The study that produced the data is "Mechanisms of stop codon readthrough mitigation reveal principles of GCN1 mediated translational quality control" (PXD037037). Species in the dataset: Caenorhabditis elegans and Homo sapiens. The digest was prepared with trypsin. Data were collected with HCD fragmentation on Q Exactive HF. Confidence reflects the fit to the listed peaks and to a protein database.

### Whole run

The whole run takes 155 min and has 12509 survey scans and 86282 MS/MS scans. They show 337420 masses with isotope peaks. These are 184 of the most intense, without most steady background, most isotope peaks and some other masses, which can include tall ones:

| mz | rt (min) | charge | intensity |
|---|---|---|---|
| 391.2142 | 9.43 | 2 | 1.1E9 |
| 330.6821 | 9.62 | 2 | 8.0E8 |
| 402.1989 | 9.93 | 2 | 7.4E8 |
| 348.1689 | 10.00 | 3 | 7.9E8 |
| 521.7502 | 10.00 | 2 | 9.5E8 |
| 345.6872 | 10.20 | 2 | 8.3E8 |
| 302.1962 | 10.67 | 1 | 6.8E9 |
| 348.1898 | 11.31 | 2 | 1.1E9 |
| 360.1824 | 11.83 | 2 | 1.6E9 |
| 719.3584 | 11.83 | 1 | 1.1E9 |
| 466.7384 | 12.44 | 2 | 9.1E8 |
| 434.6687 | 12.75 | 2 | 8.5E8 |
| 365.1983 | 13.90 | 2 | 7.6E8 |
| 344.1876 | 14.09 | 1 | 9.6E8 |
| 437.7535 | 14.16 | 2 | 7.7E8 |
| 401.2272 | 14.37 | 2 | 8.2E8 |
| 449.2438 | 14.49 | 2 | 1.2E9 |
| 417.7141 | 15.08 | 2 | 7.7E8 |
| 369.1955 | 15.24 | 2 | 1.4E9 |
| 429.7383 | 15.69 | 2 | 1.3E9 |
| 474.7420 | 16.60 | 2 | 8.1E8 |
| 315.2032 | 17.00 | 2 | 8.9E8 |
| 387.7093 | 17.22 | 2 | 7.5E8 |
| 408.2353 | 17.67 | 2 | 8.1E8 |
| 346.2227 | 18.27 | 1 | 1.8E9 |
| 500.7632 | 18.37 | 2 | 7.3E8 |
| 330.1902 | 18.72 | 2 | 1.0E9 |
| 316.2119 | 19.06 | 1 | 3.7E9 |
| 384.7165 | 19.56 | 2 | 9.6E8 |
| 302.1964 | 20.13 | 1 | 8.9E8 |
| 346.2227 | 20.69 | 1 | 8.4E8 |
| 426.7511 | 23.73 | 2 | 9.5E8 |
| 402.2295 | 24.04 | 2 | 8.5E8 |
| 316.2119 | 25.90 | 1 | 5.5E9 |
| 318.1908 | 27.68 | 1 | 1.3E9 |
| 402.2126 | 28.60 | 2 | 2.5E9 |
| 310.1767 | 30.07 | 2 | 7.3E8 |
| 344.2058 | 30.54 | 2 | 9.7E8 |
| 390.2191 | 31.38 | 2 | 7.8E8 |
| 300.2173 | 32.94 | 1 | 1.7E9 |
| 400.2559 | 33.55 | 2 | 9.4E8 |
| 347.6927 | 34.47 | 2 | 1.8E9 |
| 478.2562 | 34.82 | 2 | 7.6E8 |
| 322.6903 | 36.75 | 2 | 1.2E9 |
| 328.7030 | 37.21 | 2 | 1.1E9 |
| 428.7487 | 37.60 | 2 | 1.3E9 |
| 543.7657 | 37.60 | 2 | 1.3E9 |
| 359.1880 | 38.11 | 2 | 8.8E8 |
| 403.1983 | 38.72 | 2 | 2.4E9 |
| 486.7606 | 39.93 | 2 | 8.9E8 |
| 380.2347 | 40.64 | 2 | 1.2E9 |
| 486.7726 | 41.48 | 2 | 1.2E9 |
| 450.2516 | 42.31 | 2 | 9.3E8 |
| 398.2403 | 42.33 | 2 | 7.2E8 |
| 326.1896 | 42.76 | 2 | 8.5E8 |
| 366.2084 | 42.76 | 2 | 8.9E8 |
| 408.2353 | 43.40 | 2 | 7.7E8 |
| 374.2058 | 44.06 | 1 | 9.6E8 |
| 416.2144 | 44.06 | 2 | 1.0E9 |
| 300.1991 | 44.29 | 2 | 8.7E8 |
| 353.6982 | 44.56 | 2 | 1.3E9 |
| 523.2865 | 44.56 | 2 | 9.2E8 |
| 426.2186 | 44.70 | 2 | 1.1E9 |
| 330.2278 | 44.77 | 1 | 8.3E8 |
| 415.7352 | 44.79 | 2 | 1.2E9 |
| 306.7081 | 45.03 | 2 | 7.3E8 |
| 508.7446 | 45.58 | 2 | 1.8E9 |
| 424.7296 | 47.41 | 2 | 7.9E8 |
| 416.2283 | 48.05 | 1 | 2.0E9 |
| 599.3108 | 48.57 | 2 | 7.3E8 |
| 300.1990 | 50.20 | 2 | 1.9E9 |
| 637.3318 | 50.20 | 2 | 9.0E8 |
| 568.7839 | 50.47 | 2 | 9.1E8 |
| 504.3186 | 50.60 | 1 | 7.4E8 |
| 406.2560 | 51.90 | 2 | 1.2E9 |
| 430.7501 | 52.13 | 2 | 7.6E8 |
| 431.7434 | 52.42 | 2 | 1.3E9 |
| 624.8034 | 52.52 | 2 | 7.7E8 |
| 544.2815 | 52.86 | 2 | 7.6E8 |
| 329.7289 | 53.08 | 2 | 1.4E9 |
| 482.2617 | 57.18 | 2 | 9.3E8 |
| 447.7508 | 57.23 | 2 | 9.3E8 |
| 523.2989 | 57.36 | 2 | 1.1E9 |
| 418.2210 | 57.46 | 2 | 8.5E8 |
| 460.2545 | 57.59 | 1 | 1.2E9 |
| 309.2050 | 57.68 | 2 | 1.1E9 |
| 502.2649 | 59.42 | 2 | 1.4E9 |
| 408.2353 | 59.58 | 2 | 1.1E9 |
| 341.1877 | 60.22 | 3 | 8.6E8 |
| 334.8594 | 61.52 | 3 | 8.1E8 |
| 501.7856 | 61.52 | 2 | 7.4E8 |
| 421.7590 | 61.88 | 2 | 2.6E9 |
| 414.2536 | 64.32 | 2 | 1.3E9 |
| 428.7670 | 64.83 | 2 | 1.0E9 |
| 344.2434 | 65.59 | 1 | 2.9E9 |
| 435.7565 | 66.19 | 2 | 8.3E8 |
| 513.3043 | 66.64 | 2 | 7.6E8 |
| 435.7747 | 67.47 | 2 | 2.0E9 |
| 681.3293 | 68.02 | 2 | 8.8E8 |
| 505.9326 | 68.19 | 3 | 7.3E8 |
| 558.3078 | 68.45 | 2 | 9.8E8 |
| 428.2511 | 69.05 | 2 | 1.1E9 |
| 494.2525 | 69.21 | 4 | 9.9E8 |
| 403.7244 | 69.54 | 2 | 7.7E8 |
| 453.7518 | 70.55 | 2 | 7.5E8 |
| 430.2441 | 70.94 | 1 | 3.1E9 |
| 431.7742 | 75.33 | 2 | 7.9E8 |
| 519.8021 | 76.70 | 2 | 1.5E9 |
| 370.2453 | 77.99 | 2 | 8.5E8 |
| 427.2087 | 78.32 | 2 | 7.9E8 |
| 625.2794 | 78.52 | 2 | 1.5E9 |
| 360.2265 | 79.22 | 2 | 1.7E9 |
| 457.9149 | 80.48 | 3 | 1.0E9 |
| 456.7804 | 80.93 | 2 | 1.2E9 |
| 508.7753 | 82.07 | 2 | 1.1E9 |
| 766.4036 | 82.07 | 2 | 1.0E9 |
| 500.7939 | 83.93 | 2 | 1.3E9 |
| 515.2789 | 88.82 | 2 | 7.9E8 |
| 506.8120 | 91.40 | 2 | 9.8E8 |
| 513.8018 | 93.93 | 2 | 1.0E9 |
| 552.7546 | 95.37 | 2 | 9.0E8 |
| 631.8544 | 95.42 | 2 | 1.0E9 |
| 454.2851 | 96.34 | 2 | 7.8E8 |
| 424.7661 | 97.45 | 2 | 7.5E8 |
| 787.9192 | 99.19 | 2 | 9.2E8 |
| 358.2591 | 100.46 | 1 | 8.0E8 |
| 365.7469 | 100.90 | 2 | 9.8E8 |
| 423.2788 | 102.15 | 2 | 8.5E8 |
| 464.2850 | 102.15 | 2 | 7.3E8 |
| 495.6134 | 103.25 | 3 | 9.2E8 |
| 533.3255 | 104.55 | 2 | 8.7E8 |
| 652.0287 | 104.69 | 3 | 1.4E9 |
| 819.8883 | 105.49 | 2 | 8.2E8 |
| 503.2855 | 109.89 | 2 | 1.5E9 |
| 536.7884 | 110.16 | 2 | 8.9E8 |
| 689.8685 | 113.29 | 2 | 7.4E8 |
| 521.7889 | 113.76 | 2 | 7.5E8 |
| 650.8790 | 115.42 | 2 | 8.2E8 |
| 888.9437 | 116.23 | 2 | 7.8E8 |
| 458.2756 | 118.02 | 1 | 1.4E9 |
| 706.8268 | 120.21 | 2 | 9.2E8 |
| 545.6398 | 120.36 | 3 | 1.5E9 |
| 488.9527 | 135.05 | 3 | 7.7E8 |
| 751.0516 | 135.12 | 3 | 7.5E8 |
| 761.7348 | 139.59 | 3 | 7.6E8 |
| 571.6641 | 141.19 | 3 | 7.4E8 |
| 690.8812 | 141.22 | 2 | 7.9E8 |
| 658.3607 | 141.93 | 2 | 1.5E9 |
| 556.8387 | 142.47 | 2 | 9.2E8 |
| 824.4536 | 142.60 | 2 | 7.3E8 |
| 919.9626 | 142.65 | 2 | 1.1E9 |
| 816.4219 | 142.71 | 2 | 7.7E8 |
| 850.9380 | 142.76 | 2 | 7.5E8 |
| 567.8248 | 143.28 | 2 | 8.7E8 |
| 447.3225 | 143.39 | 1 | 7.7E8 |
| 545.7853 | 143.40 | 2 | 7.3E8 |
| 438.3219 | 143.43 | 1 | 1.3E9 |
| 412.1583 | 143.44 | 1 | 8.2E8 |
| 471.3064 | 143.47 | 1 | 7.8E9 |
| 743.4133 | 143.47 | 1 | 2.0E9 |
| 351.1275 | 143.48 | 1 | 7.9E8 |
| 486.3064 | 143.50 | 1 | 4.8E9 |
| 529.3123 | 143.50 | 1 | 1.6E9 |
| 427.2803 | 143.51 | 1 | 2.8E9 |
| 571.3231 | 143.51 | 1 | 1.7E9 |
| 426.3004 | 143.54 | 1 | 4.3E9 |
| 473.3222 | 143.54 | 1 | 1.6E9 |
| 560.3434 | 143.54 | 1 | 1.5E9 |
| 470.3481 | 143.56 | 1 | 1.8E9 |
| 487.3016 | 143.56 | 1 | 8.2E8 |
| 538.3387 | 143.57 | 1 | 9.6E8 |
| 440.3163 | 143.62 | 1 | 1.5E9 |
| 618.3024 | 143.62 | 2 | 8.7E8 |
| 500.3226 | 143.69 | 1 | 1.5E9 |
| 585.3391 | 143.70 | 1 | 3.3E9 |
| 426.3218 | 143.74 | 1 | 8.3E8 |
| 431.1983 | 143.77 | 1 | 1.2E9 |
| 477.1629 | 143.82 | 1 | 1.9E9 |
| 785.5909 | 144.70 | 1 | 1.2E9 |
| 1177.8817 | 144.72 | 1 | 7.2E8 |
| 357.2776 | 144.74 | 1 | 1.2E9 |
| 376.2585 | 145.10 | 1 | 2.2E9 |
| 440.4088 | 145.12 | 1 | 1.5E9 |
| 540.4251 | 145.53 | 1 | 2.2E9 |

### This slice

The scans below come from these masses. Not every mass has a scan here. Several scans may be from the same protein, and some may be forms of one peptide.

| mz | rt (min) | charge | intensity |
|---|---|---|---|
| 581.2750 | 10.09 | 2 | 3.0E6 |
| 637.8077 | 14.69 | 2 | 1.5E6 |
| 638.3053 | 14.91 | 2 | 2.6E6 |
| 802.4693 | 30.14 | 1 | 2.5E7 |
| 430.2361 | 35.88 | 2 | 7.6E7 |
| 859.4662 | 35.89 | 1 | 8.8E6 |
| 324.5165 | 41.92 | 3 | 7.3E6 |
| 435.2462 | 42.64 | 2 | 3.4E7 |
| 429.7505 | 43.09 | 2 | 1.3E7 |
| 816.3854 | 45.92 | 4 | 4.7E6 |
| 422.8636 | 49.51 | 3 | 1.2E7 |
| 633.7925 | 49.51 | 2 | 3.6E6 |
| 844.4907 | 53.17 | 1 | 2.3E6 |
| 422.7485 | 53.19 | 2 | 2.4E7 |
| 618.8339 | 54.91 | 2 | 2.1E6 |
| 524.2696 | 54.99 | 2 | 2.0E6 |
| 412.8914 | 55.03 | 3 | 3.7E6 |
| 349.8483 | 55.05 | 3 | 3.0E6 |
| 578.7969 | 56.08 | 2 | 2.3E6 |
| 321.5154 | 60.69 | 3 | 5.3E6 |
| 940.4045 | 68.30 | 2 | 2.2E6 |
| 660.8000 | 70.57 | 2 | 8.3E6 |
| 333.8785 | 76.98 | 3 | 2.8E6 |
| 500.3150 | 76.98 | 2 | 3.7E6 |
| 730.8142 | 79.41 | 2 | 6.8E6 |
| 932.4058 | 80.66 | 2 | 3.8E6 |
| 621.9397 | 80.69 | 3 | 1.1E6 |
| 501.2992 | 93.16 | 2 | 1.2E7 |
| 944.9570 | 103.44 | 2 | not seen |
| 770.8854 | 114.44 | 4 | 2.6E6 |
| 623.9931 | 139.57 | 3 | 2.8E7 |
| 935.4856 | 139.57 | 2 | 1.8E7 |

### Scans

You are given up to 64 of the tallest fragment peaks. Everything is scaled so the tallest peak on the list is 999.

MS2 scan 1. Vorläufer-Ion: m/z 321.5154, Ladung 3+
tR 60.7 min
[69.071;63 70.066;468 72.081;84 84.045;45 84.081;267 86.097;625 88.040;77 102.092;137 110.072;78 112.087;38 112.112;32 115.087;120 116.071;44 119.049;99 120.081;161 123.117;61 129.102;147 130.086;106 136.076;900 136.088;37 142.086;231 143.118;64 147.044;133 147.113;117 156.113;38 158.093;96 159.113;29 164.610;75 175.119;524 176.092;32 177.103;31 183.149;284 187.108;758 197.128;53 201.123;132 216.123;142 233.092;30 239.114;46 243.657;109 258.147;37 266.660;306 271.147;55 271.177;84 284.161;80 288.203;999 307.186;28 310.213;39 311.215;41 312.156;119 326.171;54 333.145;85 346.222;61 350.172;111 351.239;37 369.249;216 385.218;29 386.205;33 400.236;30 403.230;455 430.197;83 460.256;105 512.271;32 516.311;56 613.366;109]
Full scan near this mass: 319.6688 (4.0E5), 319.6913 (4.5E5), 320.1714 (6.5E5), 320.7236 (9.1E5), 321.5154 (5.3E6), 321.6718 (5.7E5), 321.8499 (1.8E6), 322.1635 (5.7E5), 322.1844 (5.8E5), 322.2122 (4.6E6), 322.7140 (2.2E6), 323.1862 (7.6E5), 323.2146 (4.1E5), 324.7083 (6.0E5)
Marked peaks:
y1 +R 175.119
y2 +L 288.203
y3 +D 403.230
y4 +I 516.311
y5 +P 613.366
y5++ 307.186
y6++ +K[Carboxymethyl] 400.236
b2 +YK[Carboxymethyl] 350.172
y1-NH3 158.093
y2-NH3 271.177
y3-H2O 385.218
y3-NH3 386.205
b2-NH3 333.145
b3-NH3 430.197
internal K[Carboxymethyl]P 284.161
internal PID 326.171
internal K[Carboxymethyl]PID 512.271
immonium P 70.066
immonium L/I 86.097
immonium D 88.040
immonium R-NH3 112.087
immonium Y 136.076
Possible sequences:
  YK[Carboxymethyl]PIDLR (likely, 75%)
Source protein: Large ribosomal subunit protein uL29 (rpl-35, P34662) (or a close relative), if the peptide is right

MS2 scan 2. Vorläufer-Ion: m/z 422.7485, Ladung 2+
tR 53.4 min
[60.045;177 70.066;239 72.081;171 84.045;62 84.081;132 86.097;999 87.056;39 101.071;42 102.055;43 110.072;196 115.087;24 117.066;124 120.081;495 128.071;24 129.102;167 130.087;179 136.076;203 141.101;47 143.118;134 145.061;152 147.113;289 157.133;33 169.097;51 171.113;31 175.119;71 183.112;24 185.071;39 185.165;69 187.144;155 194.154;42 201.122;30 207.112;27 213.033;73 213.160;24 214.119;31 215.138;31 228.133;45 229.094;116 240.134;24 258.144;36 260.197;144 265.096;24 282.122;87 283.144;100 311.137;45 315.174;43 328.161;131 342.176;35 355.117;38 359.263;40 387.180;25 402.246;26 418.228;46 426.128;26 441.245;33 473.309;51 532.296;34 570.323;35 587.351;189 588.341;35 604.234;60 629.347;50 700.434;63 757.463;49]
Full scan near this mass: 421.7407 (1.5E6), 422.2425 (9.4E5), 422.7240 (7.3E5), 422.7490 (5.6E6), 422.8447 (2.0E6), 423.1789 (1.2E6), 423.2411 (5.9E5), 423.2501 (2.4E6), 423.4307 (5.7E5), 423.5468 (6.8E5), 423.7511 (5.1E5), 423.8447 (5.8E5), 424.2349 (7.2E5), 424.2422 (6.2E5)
Marked peaks:
y1 +K 147.113
y2 +L 260.197
y3 +V 359.263
y4 +N 473.309
y5 +N 587.351
y6 +L 700.434
y7 +G 757.463
b2 +SG 145.061
b3 +L 258.144
y1-H2O 129.102
y1-NH3 130.087
y5-NH3 570.323
b3-H2O 240.134
a1 60.045
a2 117.066
internal GL-CO 143.118
internal GL 171.113
internal VL-CO 185.165
internal VL 213.160
internal NV 214.119
internal LN 228.133
internal NN 229.094
internal NNV 328.161
internal LNN 342.176
internal LNNV 441.245
immonium V 72.081
immonium K-NH3 84.081
immonium L/I 86.097
immonium N 87.056
Possible sequences:
  SGLNNVLK (near certain, 99%)
Source protein: Transmembrane protein (msa-1, P91844)

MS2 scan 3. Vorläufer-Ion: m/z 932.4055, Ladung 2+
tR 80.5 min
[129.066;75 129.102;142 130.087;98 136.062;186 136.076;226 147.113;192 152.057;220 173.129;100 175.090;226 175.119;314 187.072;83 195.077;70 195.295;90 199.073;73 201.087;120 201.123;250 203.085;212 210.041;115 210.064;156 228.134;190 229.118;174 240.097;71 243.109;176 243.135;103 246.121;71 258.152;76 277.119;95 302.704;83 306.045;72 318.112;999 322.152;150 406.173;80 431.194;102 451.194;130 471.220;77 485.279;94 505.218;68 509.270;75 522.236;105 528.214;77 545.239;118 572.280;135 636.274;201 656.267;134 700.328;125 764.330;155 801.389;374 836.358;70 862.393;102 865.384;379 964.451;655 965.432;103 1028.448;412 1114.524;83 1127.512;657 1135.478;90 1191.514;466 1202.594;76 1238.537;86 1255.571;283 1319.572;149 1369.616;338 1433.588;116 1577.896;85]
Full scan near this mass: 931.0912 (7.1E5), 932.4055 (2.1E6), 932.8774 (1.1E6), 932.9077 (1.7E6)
Marked peaks:
y1 +R 175.119
y2 +M[Oxidation] 322.152
y3 +E 451.194
y4 +A 522.236
y5 +N 636.274
y6 +Q 764.330
y7 +T 865.384
y8 +Y 1028.448
y9 +Y 1191.514
y10 +Q 1319.572
y11 +N 1433.588
b2 +MA 203.085
b3 +D 318.112
b4 +L 431.194
b5 +N 545.239
b7 +QY 836.358
y5-CH4SO 572.280
y7-CH4SO 801.389
y8-CH4SO 964.451
y9-CH4SO 1127.512
y10-CH4SO 1255.571
y11-CH4SO 1369.616
b5-NH3 528.214
b6-NH3 656.267
a2 175.090
internal AD 187.072
internal AE 201.087
internal DL-CO 201.123
internal LN 228.134
internal DL 229.118
internal NQ 243.109
internal NQY 406.173
internal DLNQ 471.220
immonium Y 136.076
Possible sequences:
  MADLNQYYTQNAEM[Oxidation]R (near certain, 99%)
Source protein: Proteasome subunit alpha type-6 (pas-1, O17586)

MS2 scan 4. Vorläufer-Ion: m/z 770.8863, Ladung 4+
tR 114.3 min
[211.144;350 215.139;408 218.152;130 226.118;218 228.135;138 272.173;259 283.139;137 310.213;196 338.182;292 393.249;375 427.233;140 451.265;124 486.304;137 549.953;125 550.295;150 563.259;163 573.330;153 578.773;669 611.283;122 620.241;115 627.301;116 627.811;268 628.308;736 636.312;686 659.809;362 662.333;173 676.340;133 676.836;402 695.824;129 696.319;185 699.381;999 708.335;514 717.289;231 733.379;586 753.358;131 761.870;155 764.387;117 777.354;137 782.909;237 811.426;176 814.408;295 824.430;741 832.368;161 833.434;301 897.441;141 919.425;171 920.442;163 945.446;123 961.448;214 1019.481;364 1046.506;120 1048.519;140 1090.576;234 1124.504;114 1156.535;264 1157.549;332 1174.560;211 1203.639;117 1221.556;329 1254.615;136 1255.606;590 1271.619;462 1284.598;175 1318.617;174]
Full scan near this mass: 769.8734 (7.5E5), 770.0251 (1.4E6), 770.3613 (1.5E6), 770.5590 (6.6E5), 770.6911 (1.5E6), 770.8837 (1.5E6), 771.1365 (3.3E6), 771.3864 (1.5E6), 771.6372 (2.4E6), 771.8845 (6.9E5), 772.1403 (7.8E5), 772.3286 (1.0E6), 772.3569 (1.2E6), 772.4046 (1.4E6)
Marked peaks:
y2 +AK 218.152
y7 699.381
y8 +D 814.408
y9 +M[Oxidation] 961.448
y10 +Y 1124.504
y11 +P 1221.556
y11++ 611.283
y12 +P 1318.617
y12++ 659.809
y13++ +P 708.335
b5 563.259
b6 +V 662.333
b7 +D 777.354
b9 +IE 1019.481
b10 +H 1156.535
b10++ 578.773
b11 +V 1255.606
b11++ 628.308
b12++ +P 676.836
b13++ +I 733.379
b14++ +V 782.909
b15++ +T 833.434
y9-CH4SO 897.441
y12-CH4SO 1254.615
y12-CH4SO++ 627.811
y13-CH4SO++ 676.340
b15-H2O++ 824.430
internal PI 211.144
internal PAN 283.139
internal VPI 310.213
internal PPYM[Oxidation]D 620.241
internal PPPYM[Oxidation]D 717.289
Possible sequences:
  PEHQAVDIEHVPIVTPPPYM[Oxidation]DPANAQAK (near certain, 99%)
Source protein: LITAF domain-containing protein (CELE_T04C12.11, F5GUG4)

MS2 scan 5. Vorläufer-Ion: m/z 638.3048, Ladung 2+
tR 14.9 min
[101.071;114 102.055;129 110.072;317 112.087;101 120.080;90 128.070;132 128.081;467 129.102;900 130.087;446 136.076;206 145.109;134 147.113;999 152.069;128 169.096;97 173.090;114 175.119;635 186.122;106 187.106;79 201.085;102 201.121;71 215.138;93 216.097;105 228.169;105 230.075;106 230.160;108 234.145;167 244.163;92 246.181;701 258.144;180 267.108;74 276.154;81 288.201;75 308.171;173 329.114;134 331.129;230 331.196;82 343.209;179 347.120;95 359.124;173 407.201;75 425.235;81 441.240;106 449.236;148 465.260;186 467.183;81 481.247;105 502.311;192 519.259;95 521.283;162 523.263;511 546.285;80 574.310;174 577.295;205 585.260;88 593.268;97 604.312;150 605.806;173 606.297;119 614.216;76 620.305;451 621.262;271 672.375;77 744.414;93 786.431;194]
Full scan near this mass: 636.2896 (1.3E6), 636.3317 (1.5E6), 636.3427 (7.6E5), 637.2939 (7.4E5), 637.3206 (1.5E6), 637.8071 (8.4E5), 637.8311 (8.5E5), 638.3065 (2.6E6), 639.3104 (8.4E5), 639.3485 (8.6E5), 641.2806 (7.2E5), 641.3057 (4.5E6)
Marked peaks:
y1 +K 147.113
y4 +SSQ 449.236
y6++ +IV 331.196
b2 +AE 201.085
b4 +EH 467.183
b5 +M[Oxidation] 614.216
y1-H2O 129.102
y1-NH3 130.087
y2-NH3 258.144
y10-H2O++ 593.268
a2 173.090
precursor-CH4SO++ 605.806
immonium Q 101.071
immonium E 102.055
immonium H 110.072
Possible sequences:
  AEEHM[Oxidation]IVSSQK at M+1 (very likely, 85%)
Source protein: Glutamate--cysteine ligase (gcs-1, Q20117)

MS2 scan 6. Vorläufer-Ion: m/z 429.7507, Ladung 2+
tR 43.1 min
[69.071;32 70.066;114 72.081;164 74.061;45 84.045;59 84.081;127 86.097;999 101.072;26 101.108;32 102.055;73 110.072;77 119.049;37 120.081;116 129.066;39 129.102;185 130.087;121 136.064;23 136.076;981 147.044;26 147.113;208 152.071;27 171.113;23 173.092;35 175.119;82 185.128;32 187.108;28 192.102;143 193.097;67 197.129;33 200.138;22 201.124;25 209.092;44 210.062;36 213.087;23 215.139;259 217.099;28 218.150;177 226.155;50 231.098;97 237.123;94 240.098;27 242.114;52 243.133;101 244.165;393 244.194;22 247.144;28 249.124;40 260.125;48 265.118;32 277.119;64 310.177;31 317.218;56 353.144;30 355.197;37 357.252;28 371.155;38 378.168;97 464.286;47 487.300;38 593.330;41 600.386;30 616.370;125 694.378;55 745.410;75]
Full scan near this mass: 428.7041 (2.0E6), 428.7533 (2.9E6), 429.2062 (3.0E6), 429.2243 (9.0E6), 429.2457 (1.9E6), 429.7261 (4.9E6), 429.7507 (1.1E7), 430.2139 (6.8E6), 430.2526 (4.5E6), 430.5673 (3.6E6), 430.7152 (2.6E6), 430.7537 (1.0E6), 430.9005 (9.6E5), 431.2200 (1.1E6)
Marked peaks:
y1 +K 147.113
y2 +P 244.165
y3 +L 357.252
y6 +SAT 616.370
y7 +E 745.410
b2 +IE 243.133
y1-H2O 129.102
y1-NH3 130.087
y2-H2O 226.155
b7-H2O 694.378
a2 215.139
internal SAT-H2O 242.114
internal SAT 260.125
immonium P 70.066
immonium T 74.061
immonium E-H2O 84.045
immonium K-NH3 84.081
immonium L/I 86.097
immonium K 101.108
immonium E 102.055
Possible sequences:
  IESATLPK (likely, 75%)
Source protein: Ubiquitin fusion degradation protein 1 homolog (ufd-1, Q19584), if the peptide is right

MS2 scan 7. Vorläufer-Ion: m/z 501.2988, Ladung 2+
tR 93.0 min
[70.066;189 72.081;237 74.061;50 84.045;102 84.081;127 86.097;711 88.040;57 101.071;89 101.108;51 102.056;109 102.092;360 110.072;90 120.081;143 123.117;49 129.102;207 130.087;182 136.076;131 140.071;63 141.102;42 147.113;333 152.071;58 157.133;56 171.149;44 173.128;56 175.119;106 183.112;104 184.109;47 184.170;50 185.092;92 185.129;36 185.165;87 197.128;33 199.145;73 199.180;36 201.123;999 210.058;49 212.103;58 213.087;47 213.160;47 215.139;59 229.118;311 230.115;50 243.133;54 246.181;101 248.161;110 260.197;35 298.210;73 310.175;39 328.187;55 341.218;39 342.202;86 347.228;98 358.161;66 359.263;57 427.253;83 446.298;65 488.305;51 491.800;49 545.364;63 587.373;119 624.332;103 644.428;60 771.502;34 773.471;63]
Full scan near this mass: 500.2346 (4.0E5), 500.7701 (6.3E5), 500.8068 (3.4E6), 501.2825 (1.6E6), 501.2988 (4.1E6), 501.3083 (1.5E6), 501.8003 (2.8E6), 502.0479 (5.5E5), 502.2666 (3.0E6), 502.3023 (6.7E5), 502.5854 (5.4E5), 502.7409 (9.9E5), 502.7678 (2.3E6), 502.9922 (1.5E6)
Marked peaks:
y1 +K 147.113
y2 +T 248.161
y3 +V 347.228
y4 +V 446.298
y5 +V 545.364
y6 +V 644.428
y7 +E 773.471
b2 +DL 229.118
b3 +E 358.161
y1-H2O 129.102
y1-NH3 130.087
y4-NH3++ 215.139
a1 88.040
a2 201.123
internal VV-CO 171.149
internal VV 199.145
internal LE 243.133
internal VVV 298.210
internal EVV-H2O 310.175
internal EVV 328.187
internal LEV 342.202
internal EVVV 427.253
immonium V 72.081
immonium T 74.061
immonium E-H2O 84.045
immonium K-NH3 84.081
immonium L/I 86.097
immonium K 101.108
immonium E 102.056
Possible sequences:
  DLEVVVVTK (near certain, 99%)
Source protein: Proteasome subunit alpha type-6 (pas-1, O17586)

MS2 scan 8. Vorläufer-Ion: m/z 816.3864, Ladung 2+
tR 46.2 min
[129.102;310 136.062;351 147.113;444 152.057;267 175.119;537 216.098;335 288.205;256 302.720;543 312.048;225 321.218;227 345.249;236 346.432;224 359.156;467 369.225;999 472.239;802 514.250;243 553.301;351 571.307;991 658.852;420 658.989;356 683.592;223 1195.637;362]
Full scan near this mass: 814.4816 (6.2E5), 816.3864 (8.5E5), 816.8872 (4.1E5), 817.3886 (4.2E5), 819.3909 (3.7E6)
Marked peaks: nothing assigned
Possible sequences: unassigned

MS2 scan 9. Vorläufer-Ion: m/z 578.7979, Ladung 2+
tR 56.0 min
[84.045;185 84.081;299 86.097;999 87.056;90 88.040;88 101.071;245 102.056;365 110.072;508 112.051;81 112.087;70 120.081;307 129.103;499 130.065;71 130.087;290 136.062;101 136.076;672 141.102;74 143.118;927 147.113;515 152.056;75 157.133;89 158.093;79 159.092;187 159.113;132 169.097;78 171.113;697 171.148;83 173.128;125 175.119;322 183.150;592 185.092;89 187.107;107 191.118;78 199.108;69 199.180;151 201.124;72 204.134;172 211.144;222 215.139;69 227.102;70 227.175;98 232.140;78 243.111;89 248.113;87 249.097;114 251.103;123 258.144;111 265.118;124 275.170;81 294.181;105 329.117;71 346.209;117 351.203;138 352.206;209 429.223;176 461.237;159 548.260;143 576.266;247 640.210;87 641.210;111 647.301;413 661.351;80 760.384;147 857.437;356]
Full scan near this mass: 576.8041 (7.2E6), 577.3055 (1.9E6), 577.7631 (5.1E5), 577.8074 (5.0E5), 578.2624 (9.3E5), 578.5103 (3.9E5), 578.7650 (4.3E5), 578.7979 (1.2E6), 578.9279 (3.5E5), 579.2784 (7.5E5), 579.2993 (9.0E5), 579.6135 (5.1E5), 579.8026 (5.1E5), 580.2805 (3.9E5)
Marked peaks:
y1 +K 147.113
y2 +Q 275.170
y3 +A 346.209
y4 +D 461.237
y5 +N[Deamidated] 576.266
y6 +A 647.301
y7 +L 760.384
y8 +P 857.437
y8++ 429.223
b2 +GL 171.113
y1-H2O 129.103
y1-NH3 130.087
y2-NH3 258.144
a2 143.118
immonium E-H2O 84.045
immonium K-NH3 84.081
immonium L/I 86.097
immonium D 88.040
immonium Q 101.071
immonium E 102.056
Possible sequences:
  GLEPLAN[Deamidated]DAQK (near certain, 99%)
Source protein: Transmembrane protein (msa-1, P91844)

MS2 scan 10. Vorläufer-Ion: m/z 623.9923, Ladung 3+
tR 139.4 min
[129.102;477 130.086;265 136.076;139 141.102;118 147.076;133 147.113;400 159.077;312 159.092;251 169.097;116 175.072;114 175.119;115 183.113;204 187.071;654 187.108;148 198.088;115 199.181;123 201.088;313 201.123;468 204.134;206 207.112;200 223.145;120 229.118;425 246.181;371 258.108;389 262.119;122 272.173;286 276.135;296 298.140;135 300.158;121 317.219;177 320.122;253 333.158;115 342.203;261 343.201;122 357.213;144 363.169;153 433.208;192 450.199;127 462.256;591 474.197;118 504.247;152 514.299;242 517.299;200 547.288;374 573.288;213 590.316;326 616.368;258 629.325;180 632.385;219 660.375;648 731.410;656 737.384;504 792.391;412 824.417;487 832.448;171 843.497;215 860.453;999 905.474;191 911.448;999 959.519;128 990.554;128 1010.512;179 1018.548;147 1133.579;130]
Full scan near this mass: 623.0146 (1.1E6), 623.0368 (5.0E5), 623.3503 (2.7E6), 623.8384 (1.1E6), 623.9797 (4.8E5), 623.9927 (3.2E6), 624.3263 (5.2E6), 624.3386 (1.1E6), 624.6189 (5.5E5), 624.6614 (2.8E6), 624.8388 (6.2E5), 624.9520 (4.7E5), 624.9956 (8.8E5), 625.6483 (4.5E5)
Marked peaks:
y1 +K 147.113
y2 +V 246.181
y4 +SE 462.256
y5 +Q 590.316
y6 +F 737.384
y7 +S 824.417
y8 +S 911.448
y9 +V 1010.512
b3 +KVD 343.201
b5 +GF 547.288
b6 +L 660.375
b7 +A 731.410
b8 +E 860.453
b9 +V 959.519
b11 +SS 1133.579
y1-H2O 129.102
y1-NH3 130.086
y3-H2O 357.213
y5-NH3 573.288
internal SS-CO 147.076
internal VS-H2O 169.097
internal SS 175.072
internal VS 187.108
internal AE 201.088
internal EV-CO 201.123
internal EV 229.118
internal FQ 276.135
internal AEV 300.158
internal DGF 320.122
internal SFQ 363.169
internal DGFL 433.208
internal SSFQ 450.199
Possible sequences:
  KVDGFLAEVSSFQSEVK (near certain, 99%)
Source protein: Transmembrane protein (msa-1, P91844)
Another precursor seems to contribute: DAAFNIVAEIGK, charge 2, m/z 624.34; its peaks: b2 187.071, y2 204.134, b3 258.108, y3 317.219, y5 517.299, y6 616.368, y8 843.497

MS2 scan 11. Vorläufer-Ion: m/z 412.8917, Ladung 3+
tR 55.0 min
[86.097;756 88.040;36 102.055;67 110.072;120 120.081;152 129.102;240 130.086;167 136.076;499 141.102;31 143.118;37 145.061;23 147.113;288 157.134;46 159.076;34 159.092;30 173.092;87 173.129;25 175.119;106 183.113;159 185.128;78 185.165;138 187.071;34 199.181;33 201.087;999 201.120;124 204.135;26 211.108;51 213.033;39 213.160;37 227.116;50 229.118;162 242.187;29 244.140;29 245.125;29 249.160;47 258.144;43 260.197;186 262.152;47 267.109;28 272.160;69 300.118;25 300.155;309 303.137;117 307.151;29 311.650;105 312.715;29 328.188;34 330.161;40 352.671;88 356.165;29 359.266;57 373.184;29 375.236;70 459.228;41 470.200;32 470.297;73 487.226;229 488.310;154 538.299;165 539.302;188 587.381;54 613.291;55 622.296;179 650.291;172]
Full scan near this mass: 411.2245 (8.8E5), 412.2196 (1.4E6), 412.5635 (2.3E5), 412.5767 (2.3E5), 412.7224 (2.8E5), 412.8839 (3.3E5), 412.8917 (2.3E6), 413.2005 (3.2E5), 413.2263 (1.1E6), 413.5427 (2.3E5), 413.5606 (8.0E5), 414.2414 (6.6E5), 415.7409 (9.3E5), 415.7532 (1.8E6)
Marked peaks:
y1 +K 147.113
y2 +L 260.197
y3 +V 359.266
y4 +E 488.310
y5 +V 587.381
b2 +SR 244.140
b3 +E 373.184
b4 +N 487.226
b5 +Y 650.291
y1-H2O 129.102
y1-NH3 130.086
y2-H2O 242.187
y4-H2O 470.297
b2-NH3 227.116
b4-NH3 470.200
a5 622.296
internal VEV 328.188
immonium L/I 86.097
immonium E 102.055
immonium Y 136.076
Possible sequences:
  SRENYVEVLK (near certain, 99%)
Source protein: 26S rRNA (cytosine-C(5))-methyltransferase nsun-1 (nsun-1, Q9TYV5)

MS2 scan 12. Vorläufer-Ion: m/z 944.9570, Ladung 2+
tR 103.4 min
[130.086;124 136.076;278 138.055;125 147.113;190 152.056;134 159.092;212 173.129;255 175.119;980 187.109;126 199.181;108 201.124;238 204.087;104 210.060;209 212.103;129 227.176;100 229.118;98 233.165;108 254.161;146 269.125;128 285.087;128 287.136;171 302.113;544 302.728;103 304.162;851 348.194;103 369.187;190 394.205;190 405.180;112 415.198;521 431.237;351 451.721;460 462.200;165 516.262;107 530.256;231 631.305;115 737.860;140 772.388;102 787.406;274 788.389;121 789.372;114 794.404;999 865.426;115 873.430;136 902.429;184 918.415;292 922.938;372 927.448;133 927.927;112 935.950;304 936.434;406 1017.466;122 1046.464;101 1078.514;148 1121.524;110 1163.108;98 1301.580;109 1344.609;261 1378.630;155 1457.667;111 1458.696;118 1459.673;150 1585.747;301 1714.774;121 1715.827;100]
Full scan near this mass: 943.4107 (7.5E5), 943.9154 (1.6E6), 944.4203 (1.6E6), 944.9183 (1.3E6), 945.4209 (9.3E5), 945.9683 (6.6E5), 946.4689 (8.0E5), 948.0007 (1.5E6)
Marked peaks:
y1 +R 175.119
y2 +E 304.162
y4 +PE 530.256
y5 +T 631.305
y6 +R 787.406
y7 +D 902.429
y8 +D 1017.466
y13++ 737.860
y14++ +I 794.404
b2 +WD 302.113
b3 +I 415.198
b14 1585.747
y2-NH3 287.136
y12-NH3 1344.609
precursor-H2O++ 935.950
precursor-NH3++ 936.434
internal IS-CO 173.129
internal SV 187.109
internal II-CO 199.181
internal IS 201.124
internal II 227.176
internal DI 229.118
immonium W 159.092
Possible sequences:
  WDIISASVDDRTPEER (near certain, 99%)
Source protein: Glutamate--cysteine ligase (gcs-1, Q20117)

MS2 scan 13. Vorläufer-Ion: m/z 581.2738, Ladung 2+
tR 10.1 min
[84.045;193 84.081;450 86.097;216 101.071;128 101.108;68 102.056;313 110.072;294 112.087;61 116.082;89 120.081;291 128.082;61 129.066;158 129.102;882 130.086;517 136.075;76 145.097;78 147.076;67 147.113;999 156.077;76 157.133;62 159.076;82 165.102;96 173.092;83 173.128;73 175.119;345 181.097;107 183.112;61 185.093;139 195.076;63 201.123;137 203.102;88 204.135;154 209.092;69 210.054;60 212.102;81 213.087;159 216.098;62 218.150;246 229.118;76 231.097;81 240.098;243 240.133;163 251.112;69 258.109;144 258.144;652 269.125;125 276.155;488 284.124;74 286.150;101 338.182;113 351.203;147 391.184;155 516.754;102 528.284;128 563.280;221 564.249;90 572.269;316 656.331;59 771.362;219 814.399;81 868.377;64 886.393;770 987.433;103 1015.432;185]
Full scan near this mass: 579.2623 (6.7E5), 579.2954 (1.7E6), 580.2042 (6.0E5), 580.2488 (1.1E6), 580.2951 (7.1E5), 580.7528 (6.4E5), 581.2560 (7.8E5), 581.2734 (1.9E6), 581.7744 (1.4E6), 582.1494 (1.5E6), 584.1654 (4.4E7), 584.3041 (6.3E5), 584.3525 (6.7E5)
Marked peaks:
y1 +K 147.113
y2 +E 276.155
y3 +D 391.184
y8++ 516.754
b2 +ER 286.150
b4 +IE 528.284
b5 +Q 656.331
b6 +D 771.362
b7 +D 886.393
b8 +E 1015.432
y1-H2O 129.102
y1-NH3 130.086
y2-H2O 258.144
b2-NH3 269.125
b7-H2O 868.377
a1 102.056
a8 987.433
precursor-H2O++ 572.269
internal EQ-H2O 240.098
internal EQ 258.109
immonium E-H2O 84.045
immonium K-NH3 84.081
immonium L/I 86.097
immonium Q 101.071
immonium K 101.108
immonium R-NH3 112.087
Possible sequences:
  ERIEQDDEK (near certain, 99%)
Source protein: Glutamate--cysteine ligase (gcs-1, Q20117)

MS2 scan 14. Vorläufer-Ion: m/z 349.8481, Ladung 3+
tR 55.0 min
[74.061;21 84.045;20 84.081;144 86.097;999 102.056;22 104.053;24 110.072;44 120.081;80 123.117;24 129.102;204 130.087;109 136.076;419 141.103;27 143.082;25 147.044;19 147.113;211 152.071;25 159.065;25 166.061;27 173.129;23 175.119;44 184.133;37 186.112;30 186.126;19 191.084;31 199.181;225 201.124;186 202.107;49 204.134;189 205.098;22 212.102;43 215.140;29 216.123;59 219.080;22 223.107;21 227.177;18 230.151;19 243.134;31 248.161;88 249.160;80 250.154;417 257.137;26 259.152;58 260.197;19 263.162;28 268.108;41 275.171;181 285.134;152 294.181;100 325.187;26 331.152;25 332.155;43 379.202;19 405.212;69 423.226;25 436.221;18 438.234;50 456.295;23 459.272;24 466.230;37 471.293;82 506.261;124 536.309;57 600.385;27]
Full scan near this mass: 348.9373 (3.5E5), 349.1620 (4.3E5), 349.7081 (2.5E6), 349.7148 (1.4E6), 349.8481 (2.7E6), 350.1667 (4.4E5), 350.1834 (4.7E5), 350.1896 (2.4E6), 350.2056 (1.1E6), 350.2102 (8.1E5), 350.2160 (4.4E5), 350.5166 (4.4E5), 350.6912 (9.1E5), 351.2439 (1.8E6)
Marked peaks:
y1 +K 147.113
y1++ 74.061
y2 +T 248.161
y3 +M 379.202
y4 +S 466.230
b2 +FH 285.134
y1-H2O 129.102
y1-NH3 130.087
y2-H2O 230.151
a2 257.137
immonium K-NH3 84.081
immonium L/I 86.097
immonium M 104.053
immonium H 110.072
immonium F 120.081
Possible sequences:
  FHPSLSMTK (very likely, 95%)
Source protein: 26S rRNA (cytosine-C(5))-methyltransferase nsun-1 (nsun-1, Q9TYV5)

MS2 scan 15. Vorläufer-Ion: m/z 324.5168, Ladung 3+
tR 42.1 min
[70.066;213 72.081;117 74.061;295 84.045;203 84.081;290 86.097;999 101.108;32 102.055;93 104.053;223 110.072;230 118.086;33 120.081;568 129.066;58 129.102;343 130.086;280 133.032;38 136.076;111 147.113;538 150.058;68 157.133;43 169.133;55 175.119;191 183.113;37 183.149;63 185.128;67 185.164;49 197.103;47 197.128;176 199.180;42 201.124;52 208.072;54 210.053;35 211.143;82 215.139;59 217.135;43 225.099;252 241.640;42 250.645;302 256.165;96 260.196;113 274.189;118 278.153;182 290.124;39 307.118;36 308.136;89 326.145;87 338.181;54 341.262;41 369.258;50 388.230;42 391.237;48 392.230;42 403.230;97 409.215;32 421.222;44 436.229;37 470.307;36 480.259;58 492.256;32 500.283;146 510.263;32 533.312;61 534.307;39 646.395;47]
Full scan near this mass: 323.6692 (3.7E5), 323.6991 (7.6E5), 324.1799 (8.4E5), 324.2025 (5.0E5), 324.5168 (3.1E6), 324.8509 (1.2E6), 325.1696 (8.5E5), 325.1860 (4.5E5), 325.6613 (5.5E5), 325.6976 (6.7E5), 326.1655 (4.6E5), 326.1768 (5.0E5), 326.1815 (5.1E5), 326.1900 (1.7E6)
Marked peaks:
y1 +K 147.113
y1++ 74.061
y2 +M 278.153
y3 +L 391.237
y5 +AA 533.312
y6 +I 646.395
y7++ +H 392.230
b3 +TSH 326.145
b5 +IA 510.263
y1-H2O 129.102
y1-NH3 130.086
b3-H2O 308.136
b4-H2O 421.222
b5-H2O 492.256
internal IAA 256.165
internal SHI 338.181
immonium K-NH3 84.081
immonium L/I 86.097
immonium K 101.108
immonium M 104.053
immonium H 110.072
Possible sequences:
  TSHIAALMK (near certain, 99%)
Source protein: 26S rRNA (cytosine-C(5))-methyltransferase nsun-1 (nsun-1, Q9TYV5)

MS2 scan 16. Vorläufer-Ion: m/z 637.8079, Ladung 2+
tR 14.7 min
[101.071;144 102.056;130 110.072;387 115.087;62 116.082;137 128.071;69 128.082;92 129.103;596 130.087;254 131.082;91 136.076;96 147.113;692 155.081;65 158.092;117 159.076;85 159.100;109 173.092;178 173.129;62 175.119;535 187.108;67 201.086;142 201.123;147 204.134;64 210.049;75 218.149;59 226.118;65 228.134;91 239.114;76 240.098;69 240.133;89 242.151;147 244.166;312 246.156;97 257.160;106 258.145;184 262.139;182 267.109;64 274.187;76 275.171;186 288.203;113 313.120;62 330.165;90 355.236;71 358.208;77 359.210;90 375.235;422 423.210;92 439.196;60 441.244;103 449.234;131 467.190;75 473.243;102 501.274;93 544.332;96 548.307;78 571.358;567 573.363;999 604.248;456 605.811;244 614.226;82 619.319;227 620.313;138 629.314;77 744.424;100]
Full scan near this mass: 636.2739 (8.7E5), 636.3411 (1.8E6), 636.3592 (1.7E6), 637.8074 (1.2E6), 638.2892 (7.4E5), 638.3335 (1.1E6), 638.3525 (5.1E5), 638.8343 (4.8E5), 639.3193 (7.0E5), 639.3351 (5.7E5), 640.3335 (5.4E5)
Marked peaks:
y1 +K 147.113
y2 +Q 275.171
y4 +SS 449.234
y5 +V 548.307
y8++ +HM[Oxidation]I 473.243
b2 +AE 201.086
b4 +EH 467.190
b5 +M[Oxidation] 614.226
y1-H2O 129.103
y1-NH3 130.087
y2-H2O 257.160
y2-NH3 258.145
y7-CH4SO 744.424
y8-CH4SO++ 441.244
a2 173.092
a4 439.196
precursor-CH4SO++ 605.811
immonium Q 101.071
immonium E 102.056
immonium H 110.072
Possible sequences:
  AEEHM[Oxidation]IVSSQK (near certain, 99%)
Source protein: Glutamate--cysteine ligase (gcs-1, Q20117)

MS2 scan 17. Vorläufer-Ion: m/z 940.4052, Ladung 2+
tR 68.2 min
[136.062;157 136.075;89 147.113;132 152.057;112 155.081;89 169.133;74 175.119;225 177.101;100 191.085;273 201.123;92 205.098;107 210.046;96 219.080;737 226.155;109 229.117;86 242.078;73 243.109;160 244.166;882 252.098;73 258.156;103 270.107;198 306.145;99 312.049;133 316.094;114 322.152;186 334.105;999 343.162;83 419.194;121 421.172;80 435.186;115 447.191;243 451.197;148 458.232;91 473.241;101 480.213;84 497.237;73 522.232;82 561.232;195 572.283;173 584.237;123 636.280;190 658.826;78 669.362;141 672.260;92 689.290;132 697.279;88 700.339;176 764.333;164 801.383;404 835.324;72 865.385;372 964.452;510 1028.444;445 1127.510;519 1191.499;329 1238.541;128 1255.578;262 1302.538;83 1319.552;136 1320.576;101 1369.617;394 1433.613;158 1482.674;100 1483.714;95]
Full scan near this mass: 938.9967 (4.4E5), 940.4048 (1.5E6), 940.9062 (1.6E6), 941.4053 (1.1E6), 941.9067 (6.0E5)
Compared with scan 3, the neutral mass is about 16.00 Da heavier. Shared peaks include that scan's y4, y5, y6, y7, y8, y9, y10 and y11. Shifted by that mass: scan 3's b2 to 219.080, b3 to 334.105, b4 to 447.191, b5 to 561.232.
Marked peaks:
y1 +R 175.119
y2 +M[Oxidation] 322.152
y3 +E 451.197
y4 +A 522.232
y5 +N 636.280
y6 +Q 764.333
y7 +T 865.385
y8 +Y 1028.444
y9 +Y 1191.499
y10 +Q 1319.552
y11 +N 1433.613
b2 +M[Oxidation]A 219.080
b3 +D 334.105
b4 +L 447.191
b5 +N 561.232
b6 +Q 689.290
y2-CH4SO 258.156
y4-CH4SO 458.232
y6-CH4SO 700.339
y7-CH4SO 801.383
y8-CH4SO 964.452
y9-CH4SO 1127.510
y10-NH3 1302.538
y11-CH4SO 1369.617
b2-CH4SO 155.081
b3-CH4SO 270.107
b3-H2O 316.094
b5-CH4SO 497.237
b6-NH3 672.260
b7-NH3 835.324
a2 191.085
a4 419.194
internal DL-CO 201.123
internal DL 229.117
internal NQ 243.109
internal DLN 343.162
immonium Y 136.075
Possible sequences:
  M[Oxidation]ADLNQYYTQNAEM[Oxidation]R (near certain, 99%)
Source protein: Proteasome subunit alpha type-6 (pas-1, O17586)

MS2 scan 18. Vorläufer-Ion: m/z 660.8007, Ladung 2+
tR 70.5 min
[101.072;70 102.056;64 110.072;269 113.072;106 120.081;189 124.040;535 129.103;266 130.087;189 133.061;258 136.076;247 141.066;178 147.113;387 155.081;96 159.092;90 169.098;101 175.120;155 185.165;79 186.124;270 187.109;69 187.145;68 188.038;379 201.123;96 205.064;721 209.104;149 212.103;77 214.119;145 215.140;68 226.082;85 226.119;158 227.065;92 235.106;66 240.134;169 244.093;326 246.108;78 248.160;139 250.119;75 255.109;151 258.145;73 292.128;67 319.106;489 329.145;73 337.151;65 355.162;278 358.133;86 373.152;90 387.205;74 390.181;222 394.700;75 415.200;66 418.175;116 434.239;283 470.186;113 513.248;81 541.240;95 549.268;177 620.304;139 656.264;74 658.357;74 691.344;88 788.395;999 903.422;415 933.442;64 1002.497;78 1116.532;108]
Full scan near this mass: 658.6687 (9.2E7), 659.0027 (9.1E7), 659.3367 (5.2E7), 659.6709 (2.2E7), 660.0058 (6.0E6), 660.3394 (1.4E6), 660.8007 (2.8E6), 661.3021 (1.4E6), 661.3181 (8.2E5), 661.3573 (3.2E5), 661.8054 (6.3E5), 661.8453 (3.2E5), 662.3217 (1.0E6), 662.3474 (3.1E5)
Marked peaks:
y1 +K 147.113
y2 +T 248.160
y3 +W 434.239
y4 +D 549.268
y5 +A 620.304
y6 +A 691.344
y7 +P 788.395
y7++ 394.700
y8 +D 903.422
y9 +V 1002.497
y10 +N 1116.532
b2 +GM[Oxidation] 205.064
b3 +N 319.106
b4 +V 418.175
y1-H2O 129.103
y1-NH3 130.087
b2-CH4SO 141.066
b3-CH4SO 255.109
a4 390.181
internal PA 169.098
internal NV-CO 186.124
internal NV 214.119
internal PAA 240.134
internal NVD 329.145
internal DPAA 355.162
internal ADW 373.152
internal PAADW 541.240
immonium W 159.092
Possible sequences:
  GM[Oxidation]NVDPAADWTK (near certain, 99%)
Source protein: 26S rRNA (cytosine-C(5))-methyltransferase nsun-1 (nsun-1, Q9TYV5)

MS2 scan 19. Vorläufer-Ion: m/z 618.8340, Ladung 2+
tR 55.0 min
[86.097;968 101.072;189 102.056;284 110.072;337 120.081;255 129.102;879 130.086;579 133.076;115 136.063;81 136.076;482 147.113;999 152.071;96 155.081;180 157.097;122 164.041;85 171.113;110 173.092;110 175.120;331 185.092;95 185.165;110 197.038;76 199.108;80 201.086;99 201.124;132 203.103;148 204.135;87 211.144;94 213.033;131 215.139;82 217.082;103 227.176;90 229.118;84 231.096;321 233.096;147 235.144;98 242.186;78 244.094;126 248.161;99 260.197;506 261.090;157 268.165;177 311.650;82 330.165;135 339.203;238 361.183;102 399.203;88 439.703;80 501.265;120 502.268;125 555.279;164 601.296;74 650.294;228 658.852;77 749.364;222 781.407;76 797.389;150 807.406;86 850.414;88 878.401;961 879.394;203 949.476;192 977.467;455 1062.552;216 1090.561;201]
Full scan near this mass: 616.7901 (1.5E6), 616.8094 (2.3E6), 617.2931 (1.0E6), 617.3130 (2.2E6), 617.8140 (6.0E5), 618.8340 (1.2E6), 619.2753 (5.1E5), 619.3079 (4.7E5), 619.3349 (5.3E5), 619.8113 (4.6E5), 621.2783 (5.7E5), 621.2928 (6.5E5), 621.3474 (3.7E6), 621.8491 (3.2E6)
Same neutral mass as scan 11, in a different charge state and at about the same time. The peaks in common include that scan's b5, y1 and y2.
Marked peaks:
y1 +K 147.113
y2 +L 260.197
b5 650.294
b6 +V 749.364
b7 +E 878.401
b7++ 439.703
b8 +V 977.467
b9 +L 1090.561
y1-H2O 129.102
y1-NH3 130.086
y2-H2O 242.186
a8 949.476
a9 1062.552
internal VE-CO 201.124
internal VE 229.118
internal EN 244.094
immonium L/I 86.097
immonium E 102.056
immonium Y 136.076
Possible sequences:
  SRENYVEVLK (near certain, 98%)
Source protein: 26S rRNA (cytosine-C(5))-methyltransferase nsun-1 (nsun-1, Q9TYV5)

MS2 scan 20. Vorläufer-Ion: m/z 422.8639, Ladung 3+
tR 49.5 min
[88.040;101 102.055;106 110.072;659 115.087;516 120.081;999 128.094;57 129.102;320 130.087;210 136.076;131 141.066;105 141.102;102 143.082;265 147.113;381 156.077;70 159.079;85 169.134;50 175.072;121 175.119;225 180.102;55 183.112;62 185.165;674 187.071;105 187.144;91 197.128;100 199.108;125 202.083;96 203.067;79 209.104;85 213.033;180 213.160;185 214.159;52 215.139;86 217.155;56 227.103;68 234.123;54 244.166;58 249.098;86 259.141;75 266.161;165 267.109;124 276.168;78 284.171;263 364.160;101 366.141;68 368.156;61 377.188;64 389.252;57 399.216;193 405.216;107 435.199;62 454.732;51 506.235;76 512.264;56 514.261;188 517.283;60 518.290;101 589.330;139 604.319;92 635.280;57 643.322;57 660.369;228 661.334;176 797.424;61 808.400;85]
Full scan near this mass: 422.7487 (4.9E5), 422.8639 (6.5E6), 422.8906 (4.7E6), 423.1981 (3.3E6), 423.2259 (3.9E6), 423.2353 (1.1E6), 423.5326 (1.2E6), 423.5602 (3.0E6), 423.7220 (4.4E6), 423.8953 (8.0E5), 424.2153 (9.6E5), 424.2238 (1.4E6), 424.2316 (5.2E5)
Marked peaks:
y1 +K 147.113
y2 +H 284.171
y4 +TE 514.261
y5 +F 661.334
y6 +F 808.400
b2 +AA 143.082
y1-H2O 129.102
y1-NH3 130.087
y2-H2O 266.161
y5-H2O 643.322
a2 115.087
internal TEH 368.156
immonium D 88.040
immonium E 102.055
immonium H 110.072
immonium F 120.081
Possible sequences:
  AADSNFFTEHK (near certain, 99%)
Source protein: Glycosyl hydrolase family 13 catalytic domain-containing protein (atgp-2, O45298)

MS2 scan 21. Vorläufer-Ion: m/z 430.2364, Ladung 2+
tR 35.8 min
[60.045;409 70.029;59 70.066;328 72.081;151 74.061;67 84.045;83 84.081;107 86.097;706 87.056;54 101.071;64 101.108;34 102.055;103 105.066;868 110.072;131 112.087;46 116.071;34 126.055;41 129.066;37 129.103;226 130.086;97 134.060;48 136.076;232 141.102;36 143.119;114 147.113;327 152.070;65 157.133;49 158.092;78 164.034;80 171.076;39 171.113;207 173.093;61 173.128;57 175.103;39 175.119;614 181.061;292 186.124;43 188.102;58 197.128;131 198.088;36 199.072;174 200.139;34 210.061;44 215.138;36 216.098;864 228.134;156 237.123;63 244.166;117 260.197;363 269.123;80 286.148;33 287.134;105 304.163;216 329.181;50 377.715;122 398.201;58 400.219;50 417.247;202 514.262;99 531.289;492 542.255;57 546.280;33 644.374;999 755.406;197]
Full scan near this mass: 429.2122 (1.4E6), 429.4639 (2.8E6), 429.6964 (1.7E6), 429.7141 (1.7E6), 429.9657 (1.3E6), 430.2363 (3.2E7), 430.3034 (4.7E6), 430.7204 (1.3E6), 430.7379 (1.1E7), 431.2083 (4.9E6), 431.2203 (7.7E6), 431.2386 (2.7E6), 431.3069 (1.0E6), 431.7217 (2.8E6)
Marked peaks:
y1 +R 175.119
y2 +E 304.163
y3 +I 417.247
y4 +N 531.289
y5 +L 644.374
b2 +SQ 216.098
b3 +L 329.181
y1-NH3 158.092
y2-H2O 286.148
y2-NH3 287.134
y3-NH3 400.219
y4-NH3 514.262
y6-NH3 755.406
y6-H2O++ 377.715
b2-H2O 198.088
b2-NH3 199.072
a1 60.045
a2 188.102
internal LN-CO 200.139
internal LN 228.134
immonium E-H2O 84.045
immonium L/I 86.097
immonium N 87.056
immonium Q 101.071
immonium E 102.055
immonium R-NH3 112.087
Possible sequences:
  SQLNIER (near certain, 99%)
Source protein: G protein gamma domain-containing protein (gpc-2, G5ECT6)

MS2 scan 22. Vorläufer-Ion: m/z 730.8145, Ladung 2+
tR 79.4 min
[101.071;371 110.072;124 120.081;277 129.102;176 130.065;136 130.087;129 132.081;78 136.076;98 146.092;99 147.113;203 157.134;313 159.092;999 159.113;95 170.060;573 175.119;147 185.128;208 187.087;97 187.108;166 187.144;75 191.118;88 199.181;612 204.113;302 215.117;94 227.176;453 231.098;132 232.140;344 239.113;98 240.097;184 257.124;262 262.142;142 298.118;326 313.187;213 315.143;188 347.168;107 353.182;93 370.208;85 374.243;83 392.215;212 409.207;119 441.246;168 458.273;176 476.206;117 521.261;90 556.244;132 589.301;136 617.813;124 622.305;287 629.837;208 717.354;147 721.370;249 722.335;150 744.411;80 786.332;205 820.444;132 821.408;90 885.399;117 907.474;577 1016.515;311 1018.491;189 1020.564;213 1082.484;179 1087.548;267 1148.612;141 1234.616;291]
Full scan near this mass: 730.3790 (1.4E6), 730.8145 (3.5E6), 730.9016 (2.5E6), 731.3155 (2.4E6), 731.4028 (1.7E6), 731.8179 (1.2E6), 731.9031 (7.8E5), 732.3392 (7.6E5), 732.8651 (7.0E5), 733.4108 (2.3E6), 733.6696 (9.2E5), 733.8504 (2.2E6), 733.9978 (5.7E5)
Marked peaks:
y1 +K 147.113
y2 +D 262.142
y3 +F 409.207
y4 +M[Oxidation] 556.244
y6 +TE 786.332
y7 +V 885.399
b2 +WQ 315.143
y1-H2O 129.102
y1-NH3 130.087
y6-CH4SO 722.335
y7-CH4SO 821.408
y9-CH4SO 1082.484
b2-NH3 298.118
immonium Q 101.071
immonium F 120.081
immonium W 159.092
Possible sequences:
  WQNM[Oxidation]VTEM[Oxidation]FDK (near certain, 99%)
Source protein: Transmembrane protein (msa-1, P91844)

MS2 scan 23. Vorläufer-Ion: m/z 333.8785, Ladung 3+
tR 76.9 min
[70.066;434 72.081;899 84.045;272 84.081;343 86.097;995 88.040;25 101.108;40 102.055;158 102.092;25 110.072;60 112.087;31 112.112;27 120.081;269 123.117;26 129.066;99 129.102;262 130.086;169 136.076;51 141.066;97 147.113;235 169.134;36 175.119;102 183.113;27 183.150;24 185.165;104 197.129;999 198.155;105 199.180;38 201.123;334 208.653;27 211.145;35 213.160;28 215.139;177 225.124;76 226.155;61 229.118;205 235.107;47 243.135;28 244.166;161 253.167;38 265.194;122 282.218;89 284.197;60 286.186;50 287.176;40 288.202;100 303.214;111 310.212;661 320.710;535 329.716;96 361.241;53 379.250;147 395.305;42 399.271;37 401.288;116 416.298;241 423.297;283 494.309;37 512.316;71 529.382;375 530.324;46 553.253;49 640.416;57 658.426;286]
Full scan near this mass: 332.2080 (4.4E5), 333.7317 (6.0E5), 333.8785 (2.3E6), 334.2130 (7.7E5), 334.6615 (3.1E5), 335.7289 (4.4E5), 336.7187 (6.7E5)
Marked peaks:
y1 +K 147.113
y2 +R 303.214
y3 +L 416.298
y3++ 208.653
y4 +L 529.382
y4++ 265.194
y5 +E 658.426
y5++ 329.716
y6++ +V 379.250
b2 +EL 243.135
y1-H2O 129.102
y1-NH3 130.086
y2-NH3 286.186
y3-NH3 399.271
y5-H2O 640.416
y5-H2O++ 320.710
b2-H2O 225.124
a1 102.055
a2 215.139
internal LV-CO 185.165
internal VE-CO 201.123
internal LV 213.160
internal VE 229.118
internal ELLR 512.316
immonium V 72.081
immonium E-H2O 84.045
immonium K-NH3 84.081
immonium L/I 86.097
immonium K 101.108
immonium R-NH3 112.087
Possible sequences:
  ELVELLRK (near certain, 99%)
Source protein: Dihydroorotate dehydrogenase (quinone), mitochondrial (dhod-1, O01815)

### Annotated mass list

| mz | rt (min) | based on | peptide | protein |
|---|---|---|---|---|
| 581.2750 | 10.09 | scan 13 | ERIEQDDEK | gcs-1 |
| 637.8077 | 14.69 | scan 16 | AEEHM[Oxidation]IVSSQK | gcs-1 |
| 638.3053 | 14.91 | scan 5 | AEEHM[Oxidation]IVSSQK at M+1 | gcs-1 |
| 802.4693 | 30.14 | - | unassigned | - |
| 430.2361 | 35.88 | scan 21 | SQLNIER | gpc-2 |
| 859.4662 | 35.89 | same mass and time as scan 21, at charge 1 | SQLNIER | gpc-2 |
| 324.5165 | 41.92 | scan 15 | TSHIAALMK | nsun-1 |
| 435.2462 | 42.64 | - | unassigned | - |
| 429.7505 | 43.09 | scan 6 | IESATLPK (uncertain) | ufd-1, if the peptide is right |
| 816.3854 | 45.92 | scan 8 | unassigned | - |
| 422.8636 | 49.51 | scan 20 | AADSNFFTEHK | atgp-2 |
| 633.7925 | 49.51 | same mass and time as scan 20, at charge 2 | AADSNFFTEHK | atgp-2 |
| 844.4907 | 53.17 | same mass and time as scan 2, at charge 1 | SGLNNVLK | msa-1 |
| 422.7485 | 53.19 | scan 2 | SGLNNVLK | msa-1 |
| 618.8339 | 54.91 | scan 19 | SRENYVEVLK | nsun-1 |
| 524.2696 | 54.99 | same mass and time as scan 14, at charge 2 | FHPSLSMTK | nsun-1 |
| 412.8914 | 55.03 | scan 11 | SRENYVEVLK | nsun-1 |
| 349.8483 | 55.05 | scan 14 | FHPSLSMTK | nsun-1 |
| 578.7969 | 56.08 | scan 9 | GLEPLAN[Deamidated]DAQK | msa-1 |
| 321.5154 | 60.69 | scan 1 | YK[Carboxymethyl]PIDLR (uncertain) | rpl-35 (or a close relative), if the peptide is right |
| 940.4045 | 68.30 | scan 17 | M[Oxidation]ADLNQYYTQNAEM[Oxidation]R | pas-1 |
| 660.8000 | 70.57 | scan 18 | GM[Oxidation]NVDPAADWTK | nsun-1 |
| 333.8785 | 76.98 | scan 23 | ELVELLRK | dhod-1 |
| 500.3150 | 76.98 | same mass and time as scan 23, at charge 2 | ELVELLRK | dhod-1 |
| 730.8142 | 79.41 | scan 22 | WQNM[Oxidation]VTEM[Oxidation]FDK | msa-1 |
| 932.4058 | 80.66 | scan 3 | MADLNQYYTQNAEM[Oxidation]R | pas-1 |
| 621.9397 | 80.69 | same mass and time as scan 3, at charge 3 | MADLNQYYTQNAEM[Oxidation]R | pas-1 |
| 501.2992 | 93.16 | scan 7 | DLEVVVVTK | pas-1 |
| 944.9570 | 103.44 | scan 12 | WDIISASVDDRTPEER | gcs-1 |
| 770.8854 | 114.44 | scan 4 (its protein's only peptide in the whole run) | PEHQAVDIEHVPIVTPPPYM[Oxidation]DPANAQAK | LITAF domain-containing protein (F5GUG4) (rests on one peptide) |
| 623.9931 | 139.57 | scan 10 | KVDGFLAEVSSFQSEVK | msa-1 |
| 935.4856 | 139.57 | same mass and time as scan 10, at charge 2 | KVDGFLAEVSSFQSEVK | msa-1 |

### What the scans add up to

- Scans 2, 9, 10 and 22: 4 peptides of Transmembrane protein (msa-1, P91844). These scans cover residues 84-94, 99-115 and 129-147 of its 174 residues.
- Scans 3, 7 and 17: 2 peptides of Proteasome subunit alpha type-6 (pas-1, O17586). These scans cover residues 118-132 and 214-222 of its 246 residues.
- Scans 5, 12, 13 and 16: 3 peptides of Glutamate--cysteine ligase (gcs-1, Q20117). These scans cover residues 302-317, 390-398 and 641-651 of its 654 residues.
- Scans 11, 14, 15, 18 and 19: 4 peptides of 26S rRNA (cytosine-C(5))-methyltransferase nsun-1 (nsun-1, Q9TYV5). These scans cover residues 182-191, 253-264, 320-328 and 481-489 of its 664 residues.